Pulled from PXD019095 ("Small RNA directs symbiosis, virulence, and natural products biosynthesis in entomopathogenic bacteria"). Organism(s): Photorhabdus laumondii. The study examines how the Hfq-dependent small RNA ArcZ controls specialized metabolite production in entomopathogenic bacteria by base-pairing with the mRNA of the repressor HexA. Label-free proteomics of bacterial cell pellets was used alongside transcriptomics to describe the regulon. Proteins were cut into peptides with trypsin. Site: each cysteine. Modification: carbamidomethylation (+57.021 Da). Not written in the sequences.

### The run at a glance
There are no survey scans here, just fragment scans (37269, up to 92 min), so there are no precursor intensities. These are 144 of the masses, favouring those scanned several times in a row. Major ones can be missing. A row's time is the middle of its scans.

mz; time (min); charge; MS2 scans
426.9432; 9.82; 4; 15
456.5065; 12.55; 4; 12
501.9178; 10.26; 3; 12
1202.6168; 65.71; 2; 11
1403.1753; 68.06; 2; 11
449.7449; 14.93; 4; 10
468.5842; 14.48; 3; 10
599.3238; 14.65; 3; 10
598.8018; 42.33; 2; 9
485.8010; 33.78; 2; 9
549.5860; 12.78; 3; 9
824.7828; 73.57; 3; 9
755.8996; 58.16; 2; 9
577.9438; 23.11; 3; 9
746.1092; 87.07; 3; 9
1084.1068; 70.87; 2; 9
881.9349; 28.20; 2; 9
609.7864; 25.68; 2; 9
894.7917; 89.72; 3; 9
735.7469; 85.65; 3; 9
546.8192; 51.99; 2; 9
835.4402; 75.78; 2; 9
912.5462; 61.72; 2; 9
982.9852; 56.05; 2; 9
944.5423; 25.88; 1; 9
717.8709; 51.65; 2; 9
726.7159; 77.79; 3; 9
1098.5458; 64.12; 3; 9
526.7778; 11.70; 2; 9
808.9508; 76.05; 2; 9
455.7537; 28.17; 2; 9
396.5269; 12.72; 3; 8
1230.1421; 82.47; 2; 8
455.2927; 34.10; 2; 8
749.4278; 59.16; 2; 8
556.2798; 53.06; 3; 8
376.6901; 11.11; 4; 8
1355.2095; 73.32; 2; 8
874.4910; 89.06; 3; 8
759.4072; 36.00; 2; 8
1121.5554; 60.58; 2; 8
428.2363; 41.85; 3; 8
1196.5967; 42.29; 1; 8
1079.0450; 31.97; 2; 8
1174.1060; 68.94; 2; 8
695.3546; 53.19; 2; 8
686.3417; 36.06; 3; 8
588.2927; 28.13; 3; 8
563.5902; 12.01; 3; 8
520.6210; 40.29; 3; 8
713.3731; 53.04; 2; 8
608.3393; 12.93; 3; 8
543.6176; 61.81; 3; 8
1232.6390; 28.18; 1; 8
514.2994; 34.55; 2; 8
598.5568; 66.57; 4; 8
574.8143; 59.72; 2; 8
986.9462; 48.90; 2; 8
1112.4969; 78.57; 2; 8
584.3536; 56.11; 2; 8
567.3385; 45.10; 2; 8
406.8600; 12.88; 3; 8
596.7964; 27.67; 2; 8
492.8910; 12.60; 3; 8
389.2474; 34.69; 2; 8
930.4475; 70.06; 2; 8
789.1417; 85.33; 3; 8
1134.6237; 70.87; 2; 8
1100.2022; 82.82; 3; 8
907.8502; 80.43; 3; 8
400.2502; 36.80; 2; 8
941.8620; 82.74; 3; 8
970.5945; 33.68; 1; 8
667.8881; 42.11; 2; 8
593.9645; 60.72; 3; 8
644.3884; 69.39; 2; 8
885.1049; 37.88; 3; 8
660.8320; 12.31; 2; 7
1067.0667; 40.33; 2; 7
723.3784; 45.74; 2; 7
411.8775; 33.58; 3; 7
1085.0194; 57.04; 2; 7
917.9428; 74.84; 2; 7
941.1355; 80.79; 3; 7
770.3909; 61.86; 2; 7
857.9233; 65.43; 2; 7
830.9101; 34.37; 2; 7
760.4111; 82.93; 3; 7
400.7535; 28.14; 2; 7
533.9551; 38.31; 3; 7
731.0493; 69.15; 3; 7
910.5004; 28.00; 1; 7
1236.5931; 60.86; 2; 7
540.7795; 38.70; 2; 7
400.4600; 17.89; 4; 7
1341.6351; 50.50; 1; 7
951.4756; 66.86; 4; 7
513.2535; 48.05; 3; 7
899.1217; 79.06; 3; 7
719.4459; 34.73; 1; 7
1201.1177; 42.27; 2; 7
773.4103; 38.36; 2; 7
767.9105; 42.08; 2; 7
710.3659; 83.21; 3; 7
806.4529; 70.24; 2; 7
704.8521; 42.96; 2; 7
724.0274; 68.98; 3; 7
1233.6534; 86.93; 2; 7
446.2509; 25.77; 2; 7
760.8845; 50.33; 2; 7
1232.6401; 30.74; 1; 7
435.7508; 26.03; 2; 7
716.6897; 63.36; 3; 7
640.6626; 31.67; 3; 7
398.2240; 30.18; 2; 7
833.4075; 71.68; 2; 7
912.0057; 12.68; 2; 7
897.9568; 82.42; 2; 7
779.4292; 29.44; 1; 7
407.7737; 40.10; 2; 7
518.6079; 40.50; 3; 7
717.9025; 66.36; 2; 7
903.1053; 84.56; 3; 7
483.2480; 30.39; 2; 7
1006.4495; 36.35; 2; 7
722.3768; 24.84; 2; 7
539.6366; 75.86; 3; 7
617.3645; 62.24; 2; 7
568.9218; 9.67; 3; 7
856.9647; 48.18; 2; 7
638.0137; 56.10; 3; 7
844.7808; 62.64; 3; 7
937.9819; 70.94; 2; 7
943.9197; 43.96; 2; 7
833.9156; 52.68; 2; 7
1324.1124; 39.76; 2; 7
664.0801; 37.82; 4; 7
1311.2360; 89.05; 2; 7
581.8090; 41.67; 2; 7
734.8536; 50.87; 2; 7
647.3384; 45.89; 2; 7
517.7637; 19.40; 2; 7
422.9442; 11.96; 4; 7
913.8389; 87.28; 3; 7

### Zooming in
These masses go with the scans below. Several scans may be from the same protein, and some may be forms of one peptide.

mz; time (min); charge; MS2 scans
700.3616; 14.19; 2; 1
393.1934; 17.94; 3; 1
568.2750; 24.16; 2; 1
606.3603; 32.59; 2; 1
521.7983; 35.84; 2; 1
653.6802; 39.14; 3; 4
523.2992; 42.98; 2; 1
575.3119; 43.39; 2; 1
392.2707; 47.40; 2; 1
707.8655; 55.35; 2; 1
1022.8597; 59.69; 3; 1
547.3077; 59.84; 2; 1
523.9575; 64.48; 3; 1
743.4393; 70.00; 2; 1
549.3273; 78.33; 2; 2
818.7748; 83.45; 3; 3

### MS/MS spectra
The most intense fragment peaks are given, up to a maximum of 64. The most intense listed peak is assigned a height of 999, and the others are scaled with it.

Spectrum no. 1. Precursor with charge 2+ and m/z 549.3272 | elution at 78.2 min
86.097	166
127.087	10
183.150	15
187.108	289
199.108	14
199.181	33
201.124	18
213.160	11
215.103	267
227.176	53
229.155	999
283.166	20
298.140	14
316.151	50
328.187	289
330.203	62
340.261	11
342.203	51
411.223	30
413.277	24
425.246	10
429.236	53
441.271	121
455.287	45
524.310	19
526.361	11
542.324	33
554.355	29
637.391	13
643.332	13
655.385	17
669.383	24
Matches:
* VEVILM[Oxidation]IHK, toss-up, 55%
* LLDLTPPTAR with an M+1 precursor, long shot, 10%
From: Photorhabdus clumping factor E (S4WDM6), if the peptide is right
Annotated peaks for the first candidate: L/I immonium at 86.097, a2 at 201.124, b3 at 328.187, internal EVI at 342.203, a4 at 413.277, b4 at 441.271, internal EVIL at 455.287, a5 at 526.361, b5 at 554.355, b6-CH4SO at 637.391

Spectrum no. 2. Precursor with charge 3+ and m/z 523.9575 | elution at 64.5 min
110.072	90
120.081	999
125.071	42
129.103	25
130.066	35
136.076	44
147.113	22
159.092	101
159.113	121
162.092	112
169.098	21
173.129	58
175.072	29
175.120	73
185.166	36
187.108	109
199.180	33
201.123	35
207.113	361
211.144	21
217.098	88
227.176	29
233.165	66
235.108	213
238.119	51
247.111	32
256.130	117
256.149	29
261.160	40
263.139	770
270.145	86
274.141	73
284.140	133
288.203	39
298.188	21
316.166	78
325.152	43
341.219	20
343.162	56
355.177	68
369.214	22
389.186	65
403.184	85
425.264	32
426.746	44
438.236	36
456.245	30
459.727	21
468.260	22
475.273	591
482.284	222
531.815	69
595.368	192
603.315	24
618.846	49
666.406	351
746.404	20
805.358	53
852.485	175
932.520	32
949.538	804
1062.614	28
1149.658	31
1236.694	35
Matches:
* FSVSSLPWALGHLR, near certain, 99%
From: Helicase (GPY51_10440, A0A6L9JIN8)
Annotated peaks: H immonium at 110.072, F immonium at 120.081, W immonium at 159.092, internal SV-CO at 159.113, internal SV-H2O at 169.098, internal SL-CO at 173.129, internal SS at 175.072, y1 at 175.120, internal SV at 187.108, internal SL at 201.123, a2 at 207.113, internal LP at 211.144, b2-H2O at 217.098, b2 at 235.108, internal SVS-H2O at 256.130, internal PW-CO at 256.149, internal SVS at 274.141, internal PW at 284.140, y2 at 288.203, y5 2+ at 298.188, b3-H2O at 316.166, internal PWA at 355.177, y3 at 425.264, y7 2+ at 426.746, internal LPWA at 468.260, y8 2+ at 475.273, y4 at 482.284, y9 2+ at 531.815, y5 at 595.368, b6-H2O at 603.315, y11 2+ at 618.846, y6 at 666.406, y7 at 852.485, y8-NH3 at 932.520, y8 at 949.538, y9 at 1062.614, y10 at 1149.658, y11 at 1236.694

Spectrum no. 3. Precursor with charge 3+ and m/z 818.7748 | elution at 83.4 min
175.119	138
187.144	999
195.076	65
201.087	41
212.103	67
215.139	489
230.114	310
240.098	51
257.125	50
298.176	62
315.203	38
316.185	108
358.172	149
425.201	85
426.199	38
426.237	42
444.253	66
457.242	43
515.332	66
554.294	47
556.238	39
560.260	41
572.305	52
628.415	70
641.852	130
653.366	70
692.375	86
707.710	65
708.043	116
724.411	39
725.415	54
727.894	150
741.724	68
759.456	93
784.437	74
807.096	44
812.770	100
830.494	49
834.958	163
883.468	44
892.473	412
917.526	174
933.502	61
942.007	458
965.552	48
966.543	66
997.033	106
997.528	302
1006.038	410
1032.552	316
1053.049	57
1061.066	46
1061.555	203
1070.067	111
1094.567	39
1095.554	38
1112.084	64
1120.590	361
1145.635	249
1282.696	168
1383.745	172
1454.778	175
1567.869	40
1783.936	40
Matches:
* TLTQQVDTIATHLDSAMLNLLR, near certain, 99%
From: Toxic anion resistance protein (GPY51_24100, A0A6L9JY63)
Annotated peaks: y1 at 175.119, a2 at 187.144, internal TQ-H2O at 212.103, b2 at 215.139, internal TQ at 230.114, internal QQ at 257.125, b3-H2O at 298.176, b3 at 316.185, internal TQQ at 358.172, b4-H2O at 426.237, internal TQQV at 457.242, y4 at 515.332, b5-H2O at 554.294, b5 at 572.305, y5 at 628.415, y11 2+ at 641.852, b6-H2O at 653.366, y12 2+ at 692.375, y13 2+ at 727.894, y6 at 759.456, y14 2+ at 784.437, prec-H2O 3+ at 812.770, y7 at 830.494, y15 2+ at 834.958, y16-H2O 2+ at 883.468, y16 2+ at 892.473, y8 at 917.526, y17-NH3 2+ at 933.502, y17 2+ at 942.007, y18-H2O 2+ at 997.033, y18-NH3 2+ at 997.528, y18 2+ at 1006.038, y9 at 1032.552, y19-H2O 2+ at 1061.066, y19-NH3 2+ at 1061.555, y19 2+ at 1070.067, y20-NH3 2+ at 1112.084, y20 2+ at 1120.590, y10 at 1145.635, y11 at 1282.696, y12 at 1383.745, y13 at 1454.778, y14 at 1567.869, y16 at 1783.936

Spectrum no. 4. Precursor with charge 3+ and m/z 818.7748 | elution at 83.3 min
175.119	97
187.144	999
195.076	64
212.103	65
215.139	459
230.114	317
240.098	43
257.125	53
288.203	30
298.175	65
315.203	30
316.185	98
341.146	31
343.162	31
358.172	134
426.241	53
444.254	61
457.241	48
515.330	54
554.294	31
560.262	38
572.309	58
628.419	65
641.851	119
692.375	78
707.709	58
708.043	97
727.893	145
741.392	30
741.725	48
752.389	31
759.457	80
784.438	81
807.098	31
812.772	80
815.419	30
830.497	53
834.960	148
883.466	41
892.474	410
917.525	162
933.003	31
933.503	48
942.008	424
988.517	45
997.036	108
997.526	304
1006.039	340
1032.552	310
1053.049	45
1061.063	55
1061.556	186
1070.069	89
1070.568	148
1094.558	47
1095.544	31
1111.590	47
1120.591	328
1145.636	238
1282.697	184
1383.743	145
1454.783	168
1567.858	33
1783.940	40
Same precursor as scan 3 and at about the same time. Recurring here: scan 3's y14 2+, y15 2+, y16, y16 2+, y17 2+, y18 2+, y19 2+ and y20 2+.
Matches:
* TLTQQVDTIATHLDSAMLNLLR, near certain, 99%
From: Toxic anion resistance protein (GPY51_24100, A0A6L9JY63)
Annotated peaks: y1 at 175.119, a2 at 187.144, internal TQ-H2O at 212.103, b2 at 215.139, internal TQ at 230.114, internal QQ at 257.125, y2 at 288.203, b3-H2O at 298.175, b3 at 316.185, internal QVD at 343.162, internal TQQ at 358.172, internal TQQV at 457.241, y4 at 515.330, b5-H2O at 554.294, b5 at 572.309, y5 at 628.419, y11 2+ at 641.851, y12 2+ at 692.375, y13 2+ at 727.893, y6 at 759.457, y14 2+ at 784.438, prec-H2O 3+ at 812.772, y7 at 830.497, y15 2+ at 834.960, y16-H2O 2+ at 883.466, y16 2+ at 892.474, y8 at 917.525, y17-H2O 2+ at 933.003, y17-NH3 2+ at 933.503, y17 2+ at 942.008, y18-H2O 2+ at 997.036, y18-NH3 2+ at 997.526, y18 2+ at 1006.039, y9 at 1032.552, y19-H2O 2+ at 1061.063, y19-NH3 2+ at 1061.556, y19 2+ at 1070.069, y19 2+ 13C at 1070.568, y20-H2O 2+ at 1111.590, y20 2+ at 1120.591, y10 at 1145.636, y11 at 1282.697, y12 at 1383.743, y13 at 1454.783, y14 at 1567.858, y16 at 1783.940

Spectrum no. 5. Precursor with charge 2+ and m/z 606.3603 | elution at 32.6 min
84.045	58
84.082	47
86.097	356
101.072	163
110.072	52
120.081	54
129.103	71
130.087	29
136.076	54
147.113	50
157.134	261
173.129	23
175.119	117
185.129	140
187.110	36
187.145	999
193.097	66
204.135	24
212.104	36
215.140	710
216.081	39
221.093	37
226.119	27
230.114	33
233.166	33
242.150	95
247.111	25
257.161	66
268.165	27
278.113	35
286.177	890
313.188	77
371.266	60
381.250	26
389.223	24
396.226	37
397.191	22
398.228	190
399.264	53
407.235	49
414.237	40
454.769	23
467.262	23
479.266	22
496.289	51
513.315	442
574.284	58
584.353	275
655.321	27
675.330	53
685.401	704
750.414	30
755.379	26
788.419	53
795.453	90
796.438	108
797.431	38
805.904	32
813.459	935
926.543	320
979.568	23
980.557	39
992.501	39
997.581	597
Matches:
* TIAIQTAPQIR, near certain, 99%
From: Toxic anion resistance protein (GPY51_24100, A0A6L9JY63)
Annotated peaks: Q-NH3 immonium at 84.045, L/I immonium at 86.097, Q immonium at 101.072, internal IA-CO at 157.134, y1 at 175.119, internal IA at 185.129, a2 at 187.145, internal QT-H2O at 212.104, b2 at 215.140, internal PQ at 226.119, internal QT at 230.114, internal IQ at 242.150, b3-H2O at 268.165, b3 at 286.177, internal AIQ at 313.188, a4 at 371.266, b4-H2O at 381.250, y7-H2O 2+ at 398.228, b4 at 399.264, y7 2+ at 407.235, internal AIQT at 414.237, y8-H2O 2+ at 454.769, y4-NH3 at 496.289, y4 at 513.315, y5 at 584.353, y6 at 685.401, y7-H2O at 795.453, y7 at 813.459, y8 at 926.543, y9-H2O at 979.568, y9-NH3 at 980.557, y9 at 997.581

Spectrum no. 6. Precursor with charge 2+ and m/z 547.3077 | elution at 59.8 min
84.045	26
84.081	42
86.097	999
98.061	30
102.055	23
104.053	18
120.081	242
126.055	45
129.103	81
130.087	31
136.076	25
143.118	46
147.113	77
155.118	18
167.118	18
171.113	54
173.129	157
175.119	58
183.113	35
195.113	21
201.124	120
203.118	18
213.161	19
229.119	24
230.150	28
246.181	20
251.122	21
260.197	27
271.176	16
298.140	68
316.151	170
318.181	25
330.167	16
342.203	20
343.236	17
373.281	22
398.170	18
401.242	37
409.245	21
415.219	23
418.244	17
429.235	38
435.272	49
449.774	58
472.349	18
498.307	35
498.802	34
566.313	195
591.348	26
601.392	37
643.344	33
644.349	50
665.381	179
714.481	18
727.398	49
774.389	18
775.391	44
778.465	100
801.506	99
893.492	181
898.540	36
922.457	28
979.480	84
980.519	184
Matches:
* LSDLVMFIR, near certain, 99%
From: Toxic anion resistance protein (GPY51_24100, A0A6L9JY63)
Annotated peaks: L/I immonium at 86.097, M immonium at 104.053, F immonium at 120.081, a2 at 173.129, y1 at 175.119, b2-H2O at 183.113, b2 at 201.124, internal LV at 213.161, internal DL at 229.119, y2-NH3 at 271.176, b3-H2O at 298.140, b3 at 316.151, a4 at 401.242, internal SDLV at 415.219, y3-NH3 at 418.244, b4 at 429.235, y3 at 435.272, y4 at 566.313, y5 at 665.381, y6 at 778.465, y7 at 893.492, y8 at 980.519
Likely co-fragmented peptide: LGFMSFYVK [z=2] - y1 at 147.113, b2 at 171.113, y2 at 246.181, b3 at 318.181, y3 at 409.245, y5 at 643.344, y6 at 774.389

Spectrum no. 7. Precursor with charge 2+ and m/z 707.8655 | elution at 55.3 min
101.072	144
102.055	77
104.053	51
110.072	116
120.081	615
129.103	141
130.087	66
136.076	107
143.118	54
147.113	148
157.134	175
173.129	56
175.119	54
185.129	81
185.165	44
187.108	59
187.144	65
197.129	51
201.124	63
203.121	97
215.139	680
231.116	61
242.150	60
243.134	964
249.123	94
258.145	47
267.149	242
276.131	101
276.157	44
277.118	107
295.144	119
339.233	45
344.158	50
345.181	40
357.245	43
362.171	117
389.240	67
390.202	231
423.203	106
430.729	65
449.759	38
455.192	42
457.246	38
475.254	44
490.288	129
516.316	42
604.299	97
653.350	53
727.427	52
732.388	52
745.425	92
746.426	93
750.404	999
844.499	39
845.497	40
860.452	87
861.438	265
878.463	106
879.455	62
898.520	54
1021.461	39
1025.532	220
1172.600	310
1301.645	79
Matches:
* IEFFQPYTLEK, near certain, 99%
From: Helicase (GPY51_10440, A0A6L9JIN8)
Annotated peaks: Q immonium at 101.072, E immonium at 102.055, F immonium at 120.081, y1-H2O at 129.103, y1-NH3 at 130.087, Y immonium at 136.076, y1 at 147.113, a2 at 215.139, b2 at 243.134, internal EF-CO at 249.123, y2-H2O at 258.145, internal FF-CO at 267.149, internal FQ at 276.131, y2 at 276.157, internal EF at 277.118, internal FF at 295.144, internal PYT-H2O at 344.158, internal PYT at 362.171, y3 at 389.240, b3 at 390.202, internal FFQ at 423.203, y7-H2O 2+ at 430.729, internal PYTL at 475.254, y4 at 490.288, internal PYTLE at 604.299, y5 at 653.350, y6-H2O at 732.388, y6 at 750.404, y7-H2O at 860.452, y7-NH3 at 861.438, y7 at 878.463, y7 13C at 879.455, y8 at 1025.532, y9 at 1172.600, y10 at 1301.645

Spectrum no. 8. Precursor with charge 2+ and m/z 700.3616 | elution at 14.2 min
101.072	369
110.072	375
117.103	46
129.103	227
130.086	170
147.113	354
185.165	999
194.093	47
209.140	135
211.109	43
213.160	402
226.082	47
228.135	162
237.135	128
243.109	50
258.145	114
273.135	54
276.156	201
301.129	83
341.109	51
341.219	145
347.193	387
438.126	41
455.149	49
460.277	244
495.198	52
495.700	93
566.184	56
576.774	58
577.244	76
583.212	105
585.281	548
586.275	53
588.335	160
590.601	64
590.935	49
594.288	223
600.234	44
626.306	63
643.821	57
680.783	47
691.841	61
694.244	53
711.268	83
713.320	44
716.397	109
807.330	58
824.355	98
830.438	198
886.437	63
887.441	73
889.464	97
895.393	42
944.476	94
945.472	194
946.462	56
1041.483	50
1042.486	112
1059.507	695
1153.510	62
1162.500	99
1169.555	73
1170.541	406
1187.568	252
Matches:
* IVQNN[Deamidated]NQQLAEK, likely, 80%
* IVQN[Deamidated]NNQQLAEK, long shot, 15%
From: Toxic anion resistance protein (GPY51_24100, A0A6L9JY63)
Annotated peaks for the first candidate: Q immonium at 101.072, y1-H2O at 129.103, y1-NH3 at 130.086, y1 at 147.113, a2 at 185.165, b2 at 213.160, internal VQ at 228.135, internal QN at 243.109, y2-H2O at 258.145, y2 at 276.156, b3 at 341.219, y3 at 347.193, y4 at 460.277, y10-H2O 2+ at 585.281, y5 at 588.335, y10 2+ at 594.288, y11 2+ at 643.821, y6 at 716.397, y7 at 830.438, y8 at 945.472, y8 13C at 946.462, y9-NH3 at 1042.486, y9 at 1059.507, y10-H2O at 1169.555, y10-NH3 at 1170.541, y10 at 1187.568

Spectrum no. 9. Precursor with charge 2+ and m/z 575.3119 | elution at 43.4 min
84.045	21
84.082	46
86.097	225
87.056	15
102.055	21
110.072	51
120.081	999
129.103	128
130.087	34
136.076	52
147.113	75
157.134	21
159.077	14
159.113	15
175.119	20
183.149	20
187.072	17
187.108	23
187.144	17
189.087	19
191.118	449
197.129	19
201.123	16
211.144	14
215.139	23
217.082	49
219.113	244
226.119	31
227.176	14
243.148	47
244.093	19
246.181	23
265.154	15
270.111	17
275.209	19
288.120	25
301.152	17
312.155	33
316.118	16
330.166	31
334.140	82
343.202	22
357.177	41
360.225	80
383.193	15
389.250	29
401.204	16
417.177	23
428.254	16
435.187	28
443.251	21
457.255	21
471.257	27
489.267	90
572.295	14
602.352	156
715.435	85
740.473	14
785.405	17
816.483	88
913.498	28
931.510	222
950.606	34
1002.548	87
Matches:
* FADTLLENVK, near certain, 99%
From: Toxic anion resistance protein (GPY51_24100, A0A6L9JY63)
Annotated peaks: E-H2O immonium at 84.045, K-NH3 immonium at 84.082, L/I immonium at 86.097, N immonium at 87.056, E immonium at 102.055, F immonium at 120.081, y1-H2O at 129.103, y1-NH3 at 130.087, y1 at 147.113, internal AD-CO at 159.077, internal AD at 187.072, internal TL-CO at 187.144, internal DT-CO at 189.087, a2 at 191.118, internal TL-H2O at 197.129, internal TL at 215.139, internal DT at 217.082, b2 at 219.113, internal LL at 227.176, internal EN at 244.093, y2 at 246.181, internal ADT-H2O at 270.111, internal ADT at 288.120, internal DTL-H2O at 312.155, internal DTL at 330.166, b3 at 334.140, y3-NH3 at 343.202, internal LEN at 357.177, y3 at 360.225, internal ADTL at 401.204, b4-H2O at 417.177, b4 at 435.187, internal DTLL at 443.251, y8-H2O 2+ at 457.255, y4-H2O at 471.257, y4 at 489.267, y5 at 602.352, y6 at 715.435, y7 at 816.483, y8-H2O at 913.498, y8 at 931.510, y9 at 1002.548

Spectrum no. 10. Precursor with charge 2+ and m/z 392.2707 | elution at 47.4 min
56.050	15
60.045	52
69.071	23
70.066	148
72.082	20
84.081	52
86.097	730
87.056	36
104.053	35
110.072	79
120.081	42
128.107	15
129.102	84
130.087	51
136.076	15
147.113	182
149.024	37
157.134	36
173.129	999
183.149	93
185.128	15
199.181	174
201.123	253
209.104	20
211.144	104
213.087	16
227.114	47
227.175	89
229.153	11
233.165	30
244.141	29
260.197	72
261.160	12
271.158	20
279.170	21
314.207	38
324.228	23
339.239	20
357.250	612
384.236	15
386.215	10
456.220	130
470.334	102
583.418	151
Matches:
* SLLIPLK, near certain, 99%
From: Helicase (GPY51_10440, A0A6L9JIN8)
Annotated peaks: a1 at 60.045, P immonium at 70.066, K-NH3 immonium at 84.081, L/I immonium at 86.097, y1-H2O at 129.102, y1-NH3 at 130.087, y1 at 147.113, a2 at 173.129, internal IP-CO at 183.149, internal LL-CO at 199.181, b2 at 201.123, internal IP at 211.144, internal LL at 227.175, y2 at 260.197, b3 at 314.207, internal LIP at 324.228, y3-H2O at 339.239, y3 at 357.250, y4 at 470.334, y5 at 583.418

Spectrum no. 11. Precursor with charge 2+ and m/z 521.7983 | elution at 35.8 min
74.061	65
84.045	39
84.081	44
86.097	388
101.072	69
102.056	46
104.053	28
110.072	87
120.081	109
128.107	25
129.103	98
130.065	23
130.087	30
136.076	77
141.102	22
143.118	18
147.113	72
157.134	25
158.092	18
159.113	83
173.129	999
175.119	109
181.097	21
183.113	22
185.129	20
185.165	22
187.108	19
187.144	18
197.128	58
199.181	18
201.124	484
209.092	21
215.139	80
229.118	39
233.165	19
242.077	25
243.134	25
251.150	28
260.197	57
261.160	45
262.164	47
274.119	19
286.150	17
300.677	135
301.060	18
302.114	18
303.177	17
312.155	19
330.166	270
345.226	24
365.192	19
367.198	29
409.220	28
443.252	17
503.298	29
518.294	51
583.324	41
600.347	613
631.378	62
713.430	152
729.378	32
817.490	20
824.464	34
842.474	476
Matches:
* TVELPSLQR, near certain, 99%
From: Toxic anion resistance protein (GPY51_24100, A0A6L9JY63)
Annotated peaks: a1 at 74.061, E-H2O immonium at 84.045, L/I immonium at 86.097, Q immonium at 101.072, E immonium at 102.056, y1-NH3 at 158.092, a2 at 173.129, y1 at 175.119, b2-H2O at 183.113, b2 at 201.124, internal EL-CO at 215.139, internal VE at 229.118, internal EL at 243.134, y2-NH3 at 286.150, y5 2+ at 300.677, y2 at 303.177, b3-H2O at 312.155, b3 at 330.166, b4 at 443.252, y4 at 503.298, y5-NH3 at 583.324, y5 at 600.347, y6 at 713.430, y7-H2O at 824.464, y7 at 842.474

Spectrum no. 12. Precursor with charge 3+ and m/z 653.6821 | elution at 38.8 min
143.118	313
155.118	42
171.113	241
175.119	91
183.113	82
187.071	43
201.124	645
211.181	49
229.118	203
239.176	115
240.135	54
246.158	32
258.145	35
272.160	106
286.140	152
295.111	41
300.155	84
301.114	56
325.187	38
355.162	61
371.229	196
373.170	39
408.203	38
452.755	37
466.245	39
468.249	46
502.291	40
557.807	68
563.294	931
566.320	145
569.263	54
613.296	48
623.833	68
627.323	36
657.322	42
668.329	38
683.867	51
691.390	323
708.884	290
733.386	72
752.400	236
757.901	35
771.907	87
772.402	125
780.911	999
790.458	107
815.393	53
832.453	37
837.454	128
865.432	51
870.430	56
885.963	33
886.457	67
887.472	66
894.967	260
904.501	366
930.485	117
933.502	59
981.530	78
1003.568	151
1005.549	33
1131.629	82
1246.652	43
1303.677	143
Matches:
* VANLGSLGDQVNVKPGYAR with an M+1 precursor, very likely, 90%
From: Large ribosomal subunit protein bL9 (rplI, Q7MYU9)
Annotated peaks: a2 at 143.118, b2 at 171.113, y1 at 175.119, internal SL-H2O at 183.113, internal SL at 201.124, internal LGS-H2O at 240.135, y2 at 246.158, internal LGS at 258.145, internal LGD at 286.140, internal GDQ at 301.114, internal LGSL at 371.229, internal SLGD at 373.170, y8 2+ at 452.755, y4 at 466.245, y9 2+ at 502.291, y10-NH3 2+ at 557.807, y5 at 563.294, y10 2+ at 566.320, y11 2+ at 623.833, y6 at 691.390, y13 2+ at 708.884, y14 2+ at 752.400, y15-H2O 2+ at 771.907, y15-NH3 2+ at 772.402, y15 2+ at 780.911, y7 at 790.458, y16 2+ at 837.454, y17-NH3 2+ at 885.963, y17-NH3 2+ 13C at 886.457, y8-NH3 at 887.472, y8 at 904.501, y9 at 1003.568, y10 at 1131.629, y11 at 1246.652, y12 at 1303.677

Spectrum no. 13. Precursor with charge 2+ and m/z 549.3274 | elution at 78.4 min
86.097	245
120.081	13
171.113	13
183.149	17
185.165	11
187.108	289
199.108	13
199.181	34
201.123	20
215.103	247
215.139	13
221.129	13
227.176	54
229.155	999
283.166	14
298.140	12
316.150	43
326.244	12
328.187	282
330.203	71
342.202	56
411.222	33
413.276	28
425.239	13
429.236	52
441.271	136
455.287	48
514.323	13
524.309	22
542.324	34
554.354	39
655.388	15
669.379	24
Matches:
* VEVILM[Oxidation]IHK, toss-up, 50%
* LLDLTPPTAR with an M+1 precursor, long shot, 10%
From: Photorhabdus clumping factor E (S4WDM6), if the peptide is right
Annotated peaks for the first candidate: L/I immonium at 86.097, a2 at 201.123, internal VIL at 326.244, b3 at 328.187, internal EVI at 342.202, a4 at 413.276, b4 at 441.271, internal EVIL at 455.287, b5 at 554.354

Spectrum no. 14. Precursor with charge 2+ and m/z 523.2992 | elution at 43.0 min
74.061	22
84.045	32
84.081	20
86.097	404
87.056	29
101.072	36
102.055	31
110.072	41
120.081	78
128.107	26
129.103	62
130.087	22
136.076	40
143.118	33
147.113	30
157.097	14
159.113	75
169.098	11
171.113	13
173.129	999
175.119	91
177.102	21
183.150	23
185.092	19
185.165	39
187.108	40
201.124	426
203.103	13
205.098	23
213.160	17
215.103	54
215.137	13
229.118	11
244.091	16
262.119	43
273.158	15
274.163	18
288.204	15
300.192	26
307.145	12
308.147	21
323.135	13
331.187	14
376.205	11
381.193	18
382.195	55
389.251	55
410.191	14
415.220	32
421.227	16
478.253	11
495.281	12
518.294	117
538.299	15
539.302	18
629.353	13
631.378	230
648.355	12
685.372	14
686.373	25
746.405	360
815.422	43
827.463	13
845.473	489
Matches:
* SIVDIETLR, near certain, 99%
From: Toxic anion resistance protein (GPY51_24100, A0A6L9JY63)
Annotated peaks: T immonium at 74.061, E-H2O immonium at 84.045, L/I immonium at 86.097, E immonium at 102.055, a2 at 173.129, y1 at 175.119, internal IV-CO at 185.165, internal VD-CO at 187.108, b2 at 201.124, internal IV at 213.160, internal VD at 215.103, internal TL at 215.137, internal DI at 229.118, y2 at 288.204, b3 at 300.192, y3 at 389.251, b4 at 415.220, y4 at 518.294, y5 at 631.378, y6 at 746.405, y7-H2O at 827.463, y7 at 845.473

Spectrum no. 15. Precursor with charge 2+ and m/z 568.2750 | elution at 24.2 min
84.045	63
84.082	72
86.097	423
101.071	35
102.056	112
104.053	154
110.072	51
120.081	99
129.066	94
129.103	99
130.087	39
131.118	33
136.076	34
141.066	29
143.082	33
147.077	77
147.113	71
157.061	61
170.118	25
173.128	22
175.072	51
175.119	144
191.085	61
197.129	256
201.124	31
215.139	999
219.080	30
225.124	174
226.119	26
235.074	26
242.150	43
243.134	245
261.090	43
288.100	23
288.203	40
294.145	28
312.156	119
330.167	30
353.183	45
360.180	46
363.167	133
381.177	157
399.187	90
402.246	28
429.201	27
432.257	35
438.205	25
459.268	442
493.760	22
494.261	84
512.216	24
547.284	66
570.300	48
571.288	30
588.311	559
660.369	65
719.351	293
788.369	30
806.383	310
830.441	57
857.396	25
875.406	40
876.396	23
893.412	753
Matches:
* ELSSMEGNLR, near certain, 99%
From: Toxic anion resistance protein (GPY51_24100, A0A6L9JY63)
Annotated peaks: E-H2O immonium at 84.045, L/I immonium at 86.097, a1 at 102.056, M immonium at 104.053, internal SS-CO at 147.077, internal SS-H2O at 157.061, internal LS-CO at 173.128, internal SS at 175.072, y1 at 175.119, internal SM-CO at 191.085, internal LS at 201.124, a2 at 215.139, internal SM at 219.080, b2-H2O at 225.124, b2 at 243.134, internal ME at 261.090, y2 at 288.203, b3-H2O at 312.156, b3 at 330.167, y6 2+ at 360.180, b4-H2O at 399.187, y3 at 402.246, y8-H2O 2+ at 438.205, y4 at 459.268, y5-H2O at 570.300, y5-NH3 at 571.288, y5 at 588.311, y6 at 719.351, y7-H2O at 788.369, y7 at 806.383, y8-H2O at 875.406, y8-NH3 at 876.396, y8 at 893.412

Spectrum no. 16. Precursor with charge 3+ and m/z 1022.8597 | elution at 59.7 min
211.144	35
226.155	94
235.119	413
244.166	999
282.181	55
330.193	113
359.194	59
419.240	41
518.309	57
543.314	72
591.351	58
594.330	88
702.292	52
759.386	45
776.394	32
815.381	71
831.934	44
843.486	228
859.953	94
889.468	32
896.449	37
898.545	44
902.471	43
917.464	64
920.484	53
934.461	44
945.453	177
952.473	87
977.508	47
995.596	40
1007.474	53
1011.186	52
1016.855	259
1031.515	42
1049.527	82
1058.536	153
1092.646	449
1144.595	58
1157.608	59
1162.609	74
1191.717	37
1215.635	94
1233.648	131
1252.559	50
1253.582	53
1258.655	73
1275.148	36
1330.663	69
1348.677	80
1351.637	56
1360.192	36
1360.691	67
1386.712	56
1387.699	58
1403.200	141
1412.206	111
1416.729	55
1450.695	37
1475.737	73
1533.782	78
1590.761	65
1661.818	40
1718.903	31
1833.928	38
Matches: not identified
Some peaks fit a peptide that may have been co-isolated: DVGSPPATQVPPPPIPVFTK [z=2] - y5 at 591.351, y8 at 898.545, b10 at 952.473, y9 at 995.596, b11 at 1049.527, y10 at 1092.646, y11 at 1191.717

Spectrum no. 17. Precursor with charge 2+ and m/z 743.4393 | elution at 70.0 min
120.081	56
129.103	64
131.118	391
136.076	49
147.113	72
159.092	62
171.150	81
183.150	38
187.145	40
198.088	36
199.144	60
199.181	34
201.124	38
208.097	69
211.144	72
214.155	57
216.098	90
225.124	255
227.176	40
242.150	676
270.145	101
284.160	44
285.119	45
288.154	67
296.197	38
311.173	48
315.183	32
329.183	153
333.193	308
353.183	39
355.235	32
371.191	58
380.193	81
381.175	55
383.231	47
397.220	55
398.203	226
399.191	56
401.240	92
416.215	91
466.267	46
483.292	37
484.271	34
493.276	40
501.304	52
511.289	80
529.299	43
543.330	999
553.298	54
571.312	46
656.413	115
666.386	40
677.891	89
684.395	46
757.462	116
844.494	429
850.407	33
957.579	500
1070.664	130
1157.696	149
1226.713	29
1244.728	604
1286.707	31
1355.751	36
Matches:
* IQSSILSTLPIWK, near certain, 99%
From: Toxic anion resistance protein (GPY51_24100, A0A6L9JY63)
Annotated peaks: y1-H2O at 129.103, y1 at 147.113, W immonium at 159.092, internal LP-CO at 183.150, internal QS-H2O at 198.088, internal IL-CO at 199.181, internal SI at 201.124, internal LP at 211.144, a2 at 214.155, internal QS at 216.098, b2-NH3 at 225.124, internal IL at 227.176, b2 at 242.150, internal SSI-H2O at 270.145, internal SSI at 288.154, b3-H2O at 311.173, y2-H2O at 315.183, b3 at 329.183, y2 at 333.193, internal PIW at 397.220, b4-H2O at 398.203, b4-NH3 at 399.191, internal SSIL at 401.240, b4 at 416.215, a5 at 501.304, b5-H2O at 511.289, b5 at 529.299, y4 at 543.330, y5 at 656.413, y12-H2O 2+ at 677.891, y6 at 757.462, y7 at 844.494, y8 at 957.579, y9 at 1070.664, y10 at 1157.696, y11-H2O at 1226.713, y11 at 1244.728, y12-NH3 at 1355.751

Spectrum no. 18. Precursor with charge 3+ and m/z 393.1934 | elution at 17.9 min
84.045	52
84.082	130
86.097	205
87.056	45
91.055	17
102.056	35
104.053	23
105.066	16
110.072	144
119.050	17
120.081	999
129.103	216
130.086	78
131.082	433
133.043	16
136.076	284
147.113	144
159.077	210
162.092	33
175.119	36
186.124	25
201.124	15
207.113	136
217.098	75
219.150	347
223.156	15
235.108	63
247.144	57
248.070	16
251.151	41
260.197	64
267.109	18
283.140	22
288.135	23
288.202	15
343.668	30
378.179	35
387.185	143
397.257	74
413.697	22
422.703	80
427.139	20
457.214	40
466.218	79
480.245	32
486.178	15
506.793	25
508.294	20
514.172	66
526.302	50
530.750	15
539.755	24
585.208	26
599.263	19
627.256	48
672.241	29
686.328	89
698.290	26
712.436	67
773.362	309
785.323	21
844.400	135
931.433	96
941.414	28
Matches:
* VFSASCEHLK, near certain, 99%
From: Helicase (GPY51_10440, A0A6L9JIN8)
Annotated peaks: E-H2O immonium at 84.045, K-NH3 immonium at 84.082, L/I immonium at 86.097, E immonium at 102.056, H immonium at 110.072, F immonium at 120.081, y1-H2O at 129.103, y1-NH3 at 130.086, internal SA-CO at 131.082, C(cam) immonium at 133.043, y1 at 147.113, internal SA at 159.077, internal FS-CO at 207.113, internal FS-H2O at 217.098, a2 at 219.150, internal HL-CO at 223.156, internal FS at 235.108, b2 at 247.144, internal SC at 248.070, internal HL at 251.151, y2 at 260.197, internal EH at 267.109, y5 2+ at 343.668, y6-H2O 2+ at 378.179, y6 2+ at 387.185, y3 at 397.257, y7-H2O 2+ at 413.697, y7 2+ at 422.703, internal CEH at 427.139, y8-H2O 2+ at 457.214, y8 2+ at 466.218, y4-H2O at 508.294, internal SCEH at 514.172, y4 at 526.302, y9-H2O 2+ at 530.750, y9 2+ at 539.755, y5 at 686.328, y6 at 773.362, y7 at 844.400, y8 at 931.433

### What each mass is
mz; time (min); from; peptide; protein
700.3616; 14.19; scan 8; IVQNN[Deamidated]NQQLAEK (site uncertain); Toxic anion resistance protein (A0A6L9JY63)
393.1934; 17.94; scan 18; VFSASCEHLK; Helicase (A0A6L9JIN8)
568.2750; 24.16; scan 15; ELSSMEGNLR; Toxic anion resistance protein (A0A6L9JY63)
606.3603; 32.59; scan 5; TIAIQTAPQIR; Toxic anion resistance protein (A0A6L9JY63)
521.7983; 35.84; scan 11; TVELPSLQR; Toxic anion resistance protein (A0A6L9JY63)
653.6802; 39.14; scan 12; VANLGSLGDQVNVKPGYAR with an M+1 precursor; rplI
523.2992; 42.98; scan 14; SIVDIETLR; Toxic anion resistance protein (A0A6L9JY63)
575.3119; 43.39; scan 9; FADTLLENVK; Toxic anion resistance protein (A0A6L9JY63)
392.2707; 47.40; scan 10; SLLIPLK; Helicase (A0A6L9JIN8)
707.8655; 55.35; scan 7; IEFFQPYTLEK; Helicase (A0A6L9JIN8)
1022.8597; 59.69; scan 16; not assigned; -
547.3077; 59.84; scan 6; LSDLVMFIR; Toxic anion resistance protein (A0A6L9JY63)
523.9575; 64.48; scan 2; FSVSSLPWALGHLR; Helicase (A0A6L9JIN8)
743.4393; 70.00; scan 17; IQSSILSTLPIWK; Toxic anion resistance protein (A0A6L9JY63)
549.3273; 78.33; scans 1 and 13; VEVILM[Oxidation]IHK (uncertain); Photorhabdus clumping factor E (S4WDM6), if the peptide is right
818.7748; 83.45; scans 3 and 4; TLTQQVDTIATHLDSAMLNLLR; Toxic anion resistance protein (A0A6L9JY63)

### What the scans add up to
- Scans 2, 7, 10 and 18: 4 peptides of Helicase (GPY51_10440, A0A6L9JIN8). These scans cover residues 17-27, 31-37, 126-139 and 150-159 of its 1103 residues.
- Scans 3, 4, 5, 6, 8, 9, 11, 14, 15 and 17: 9 peptides of Toxic anion resistance protein (GPY51_24100, A0A6L9JY63). These scans cover residues 58-67, 78-86, 123-144, 179-187, 223-258, 309-317 and 347-356 of its 367 residues.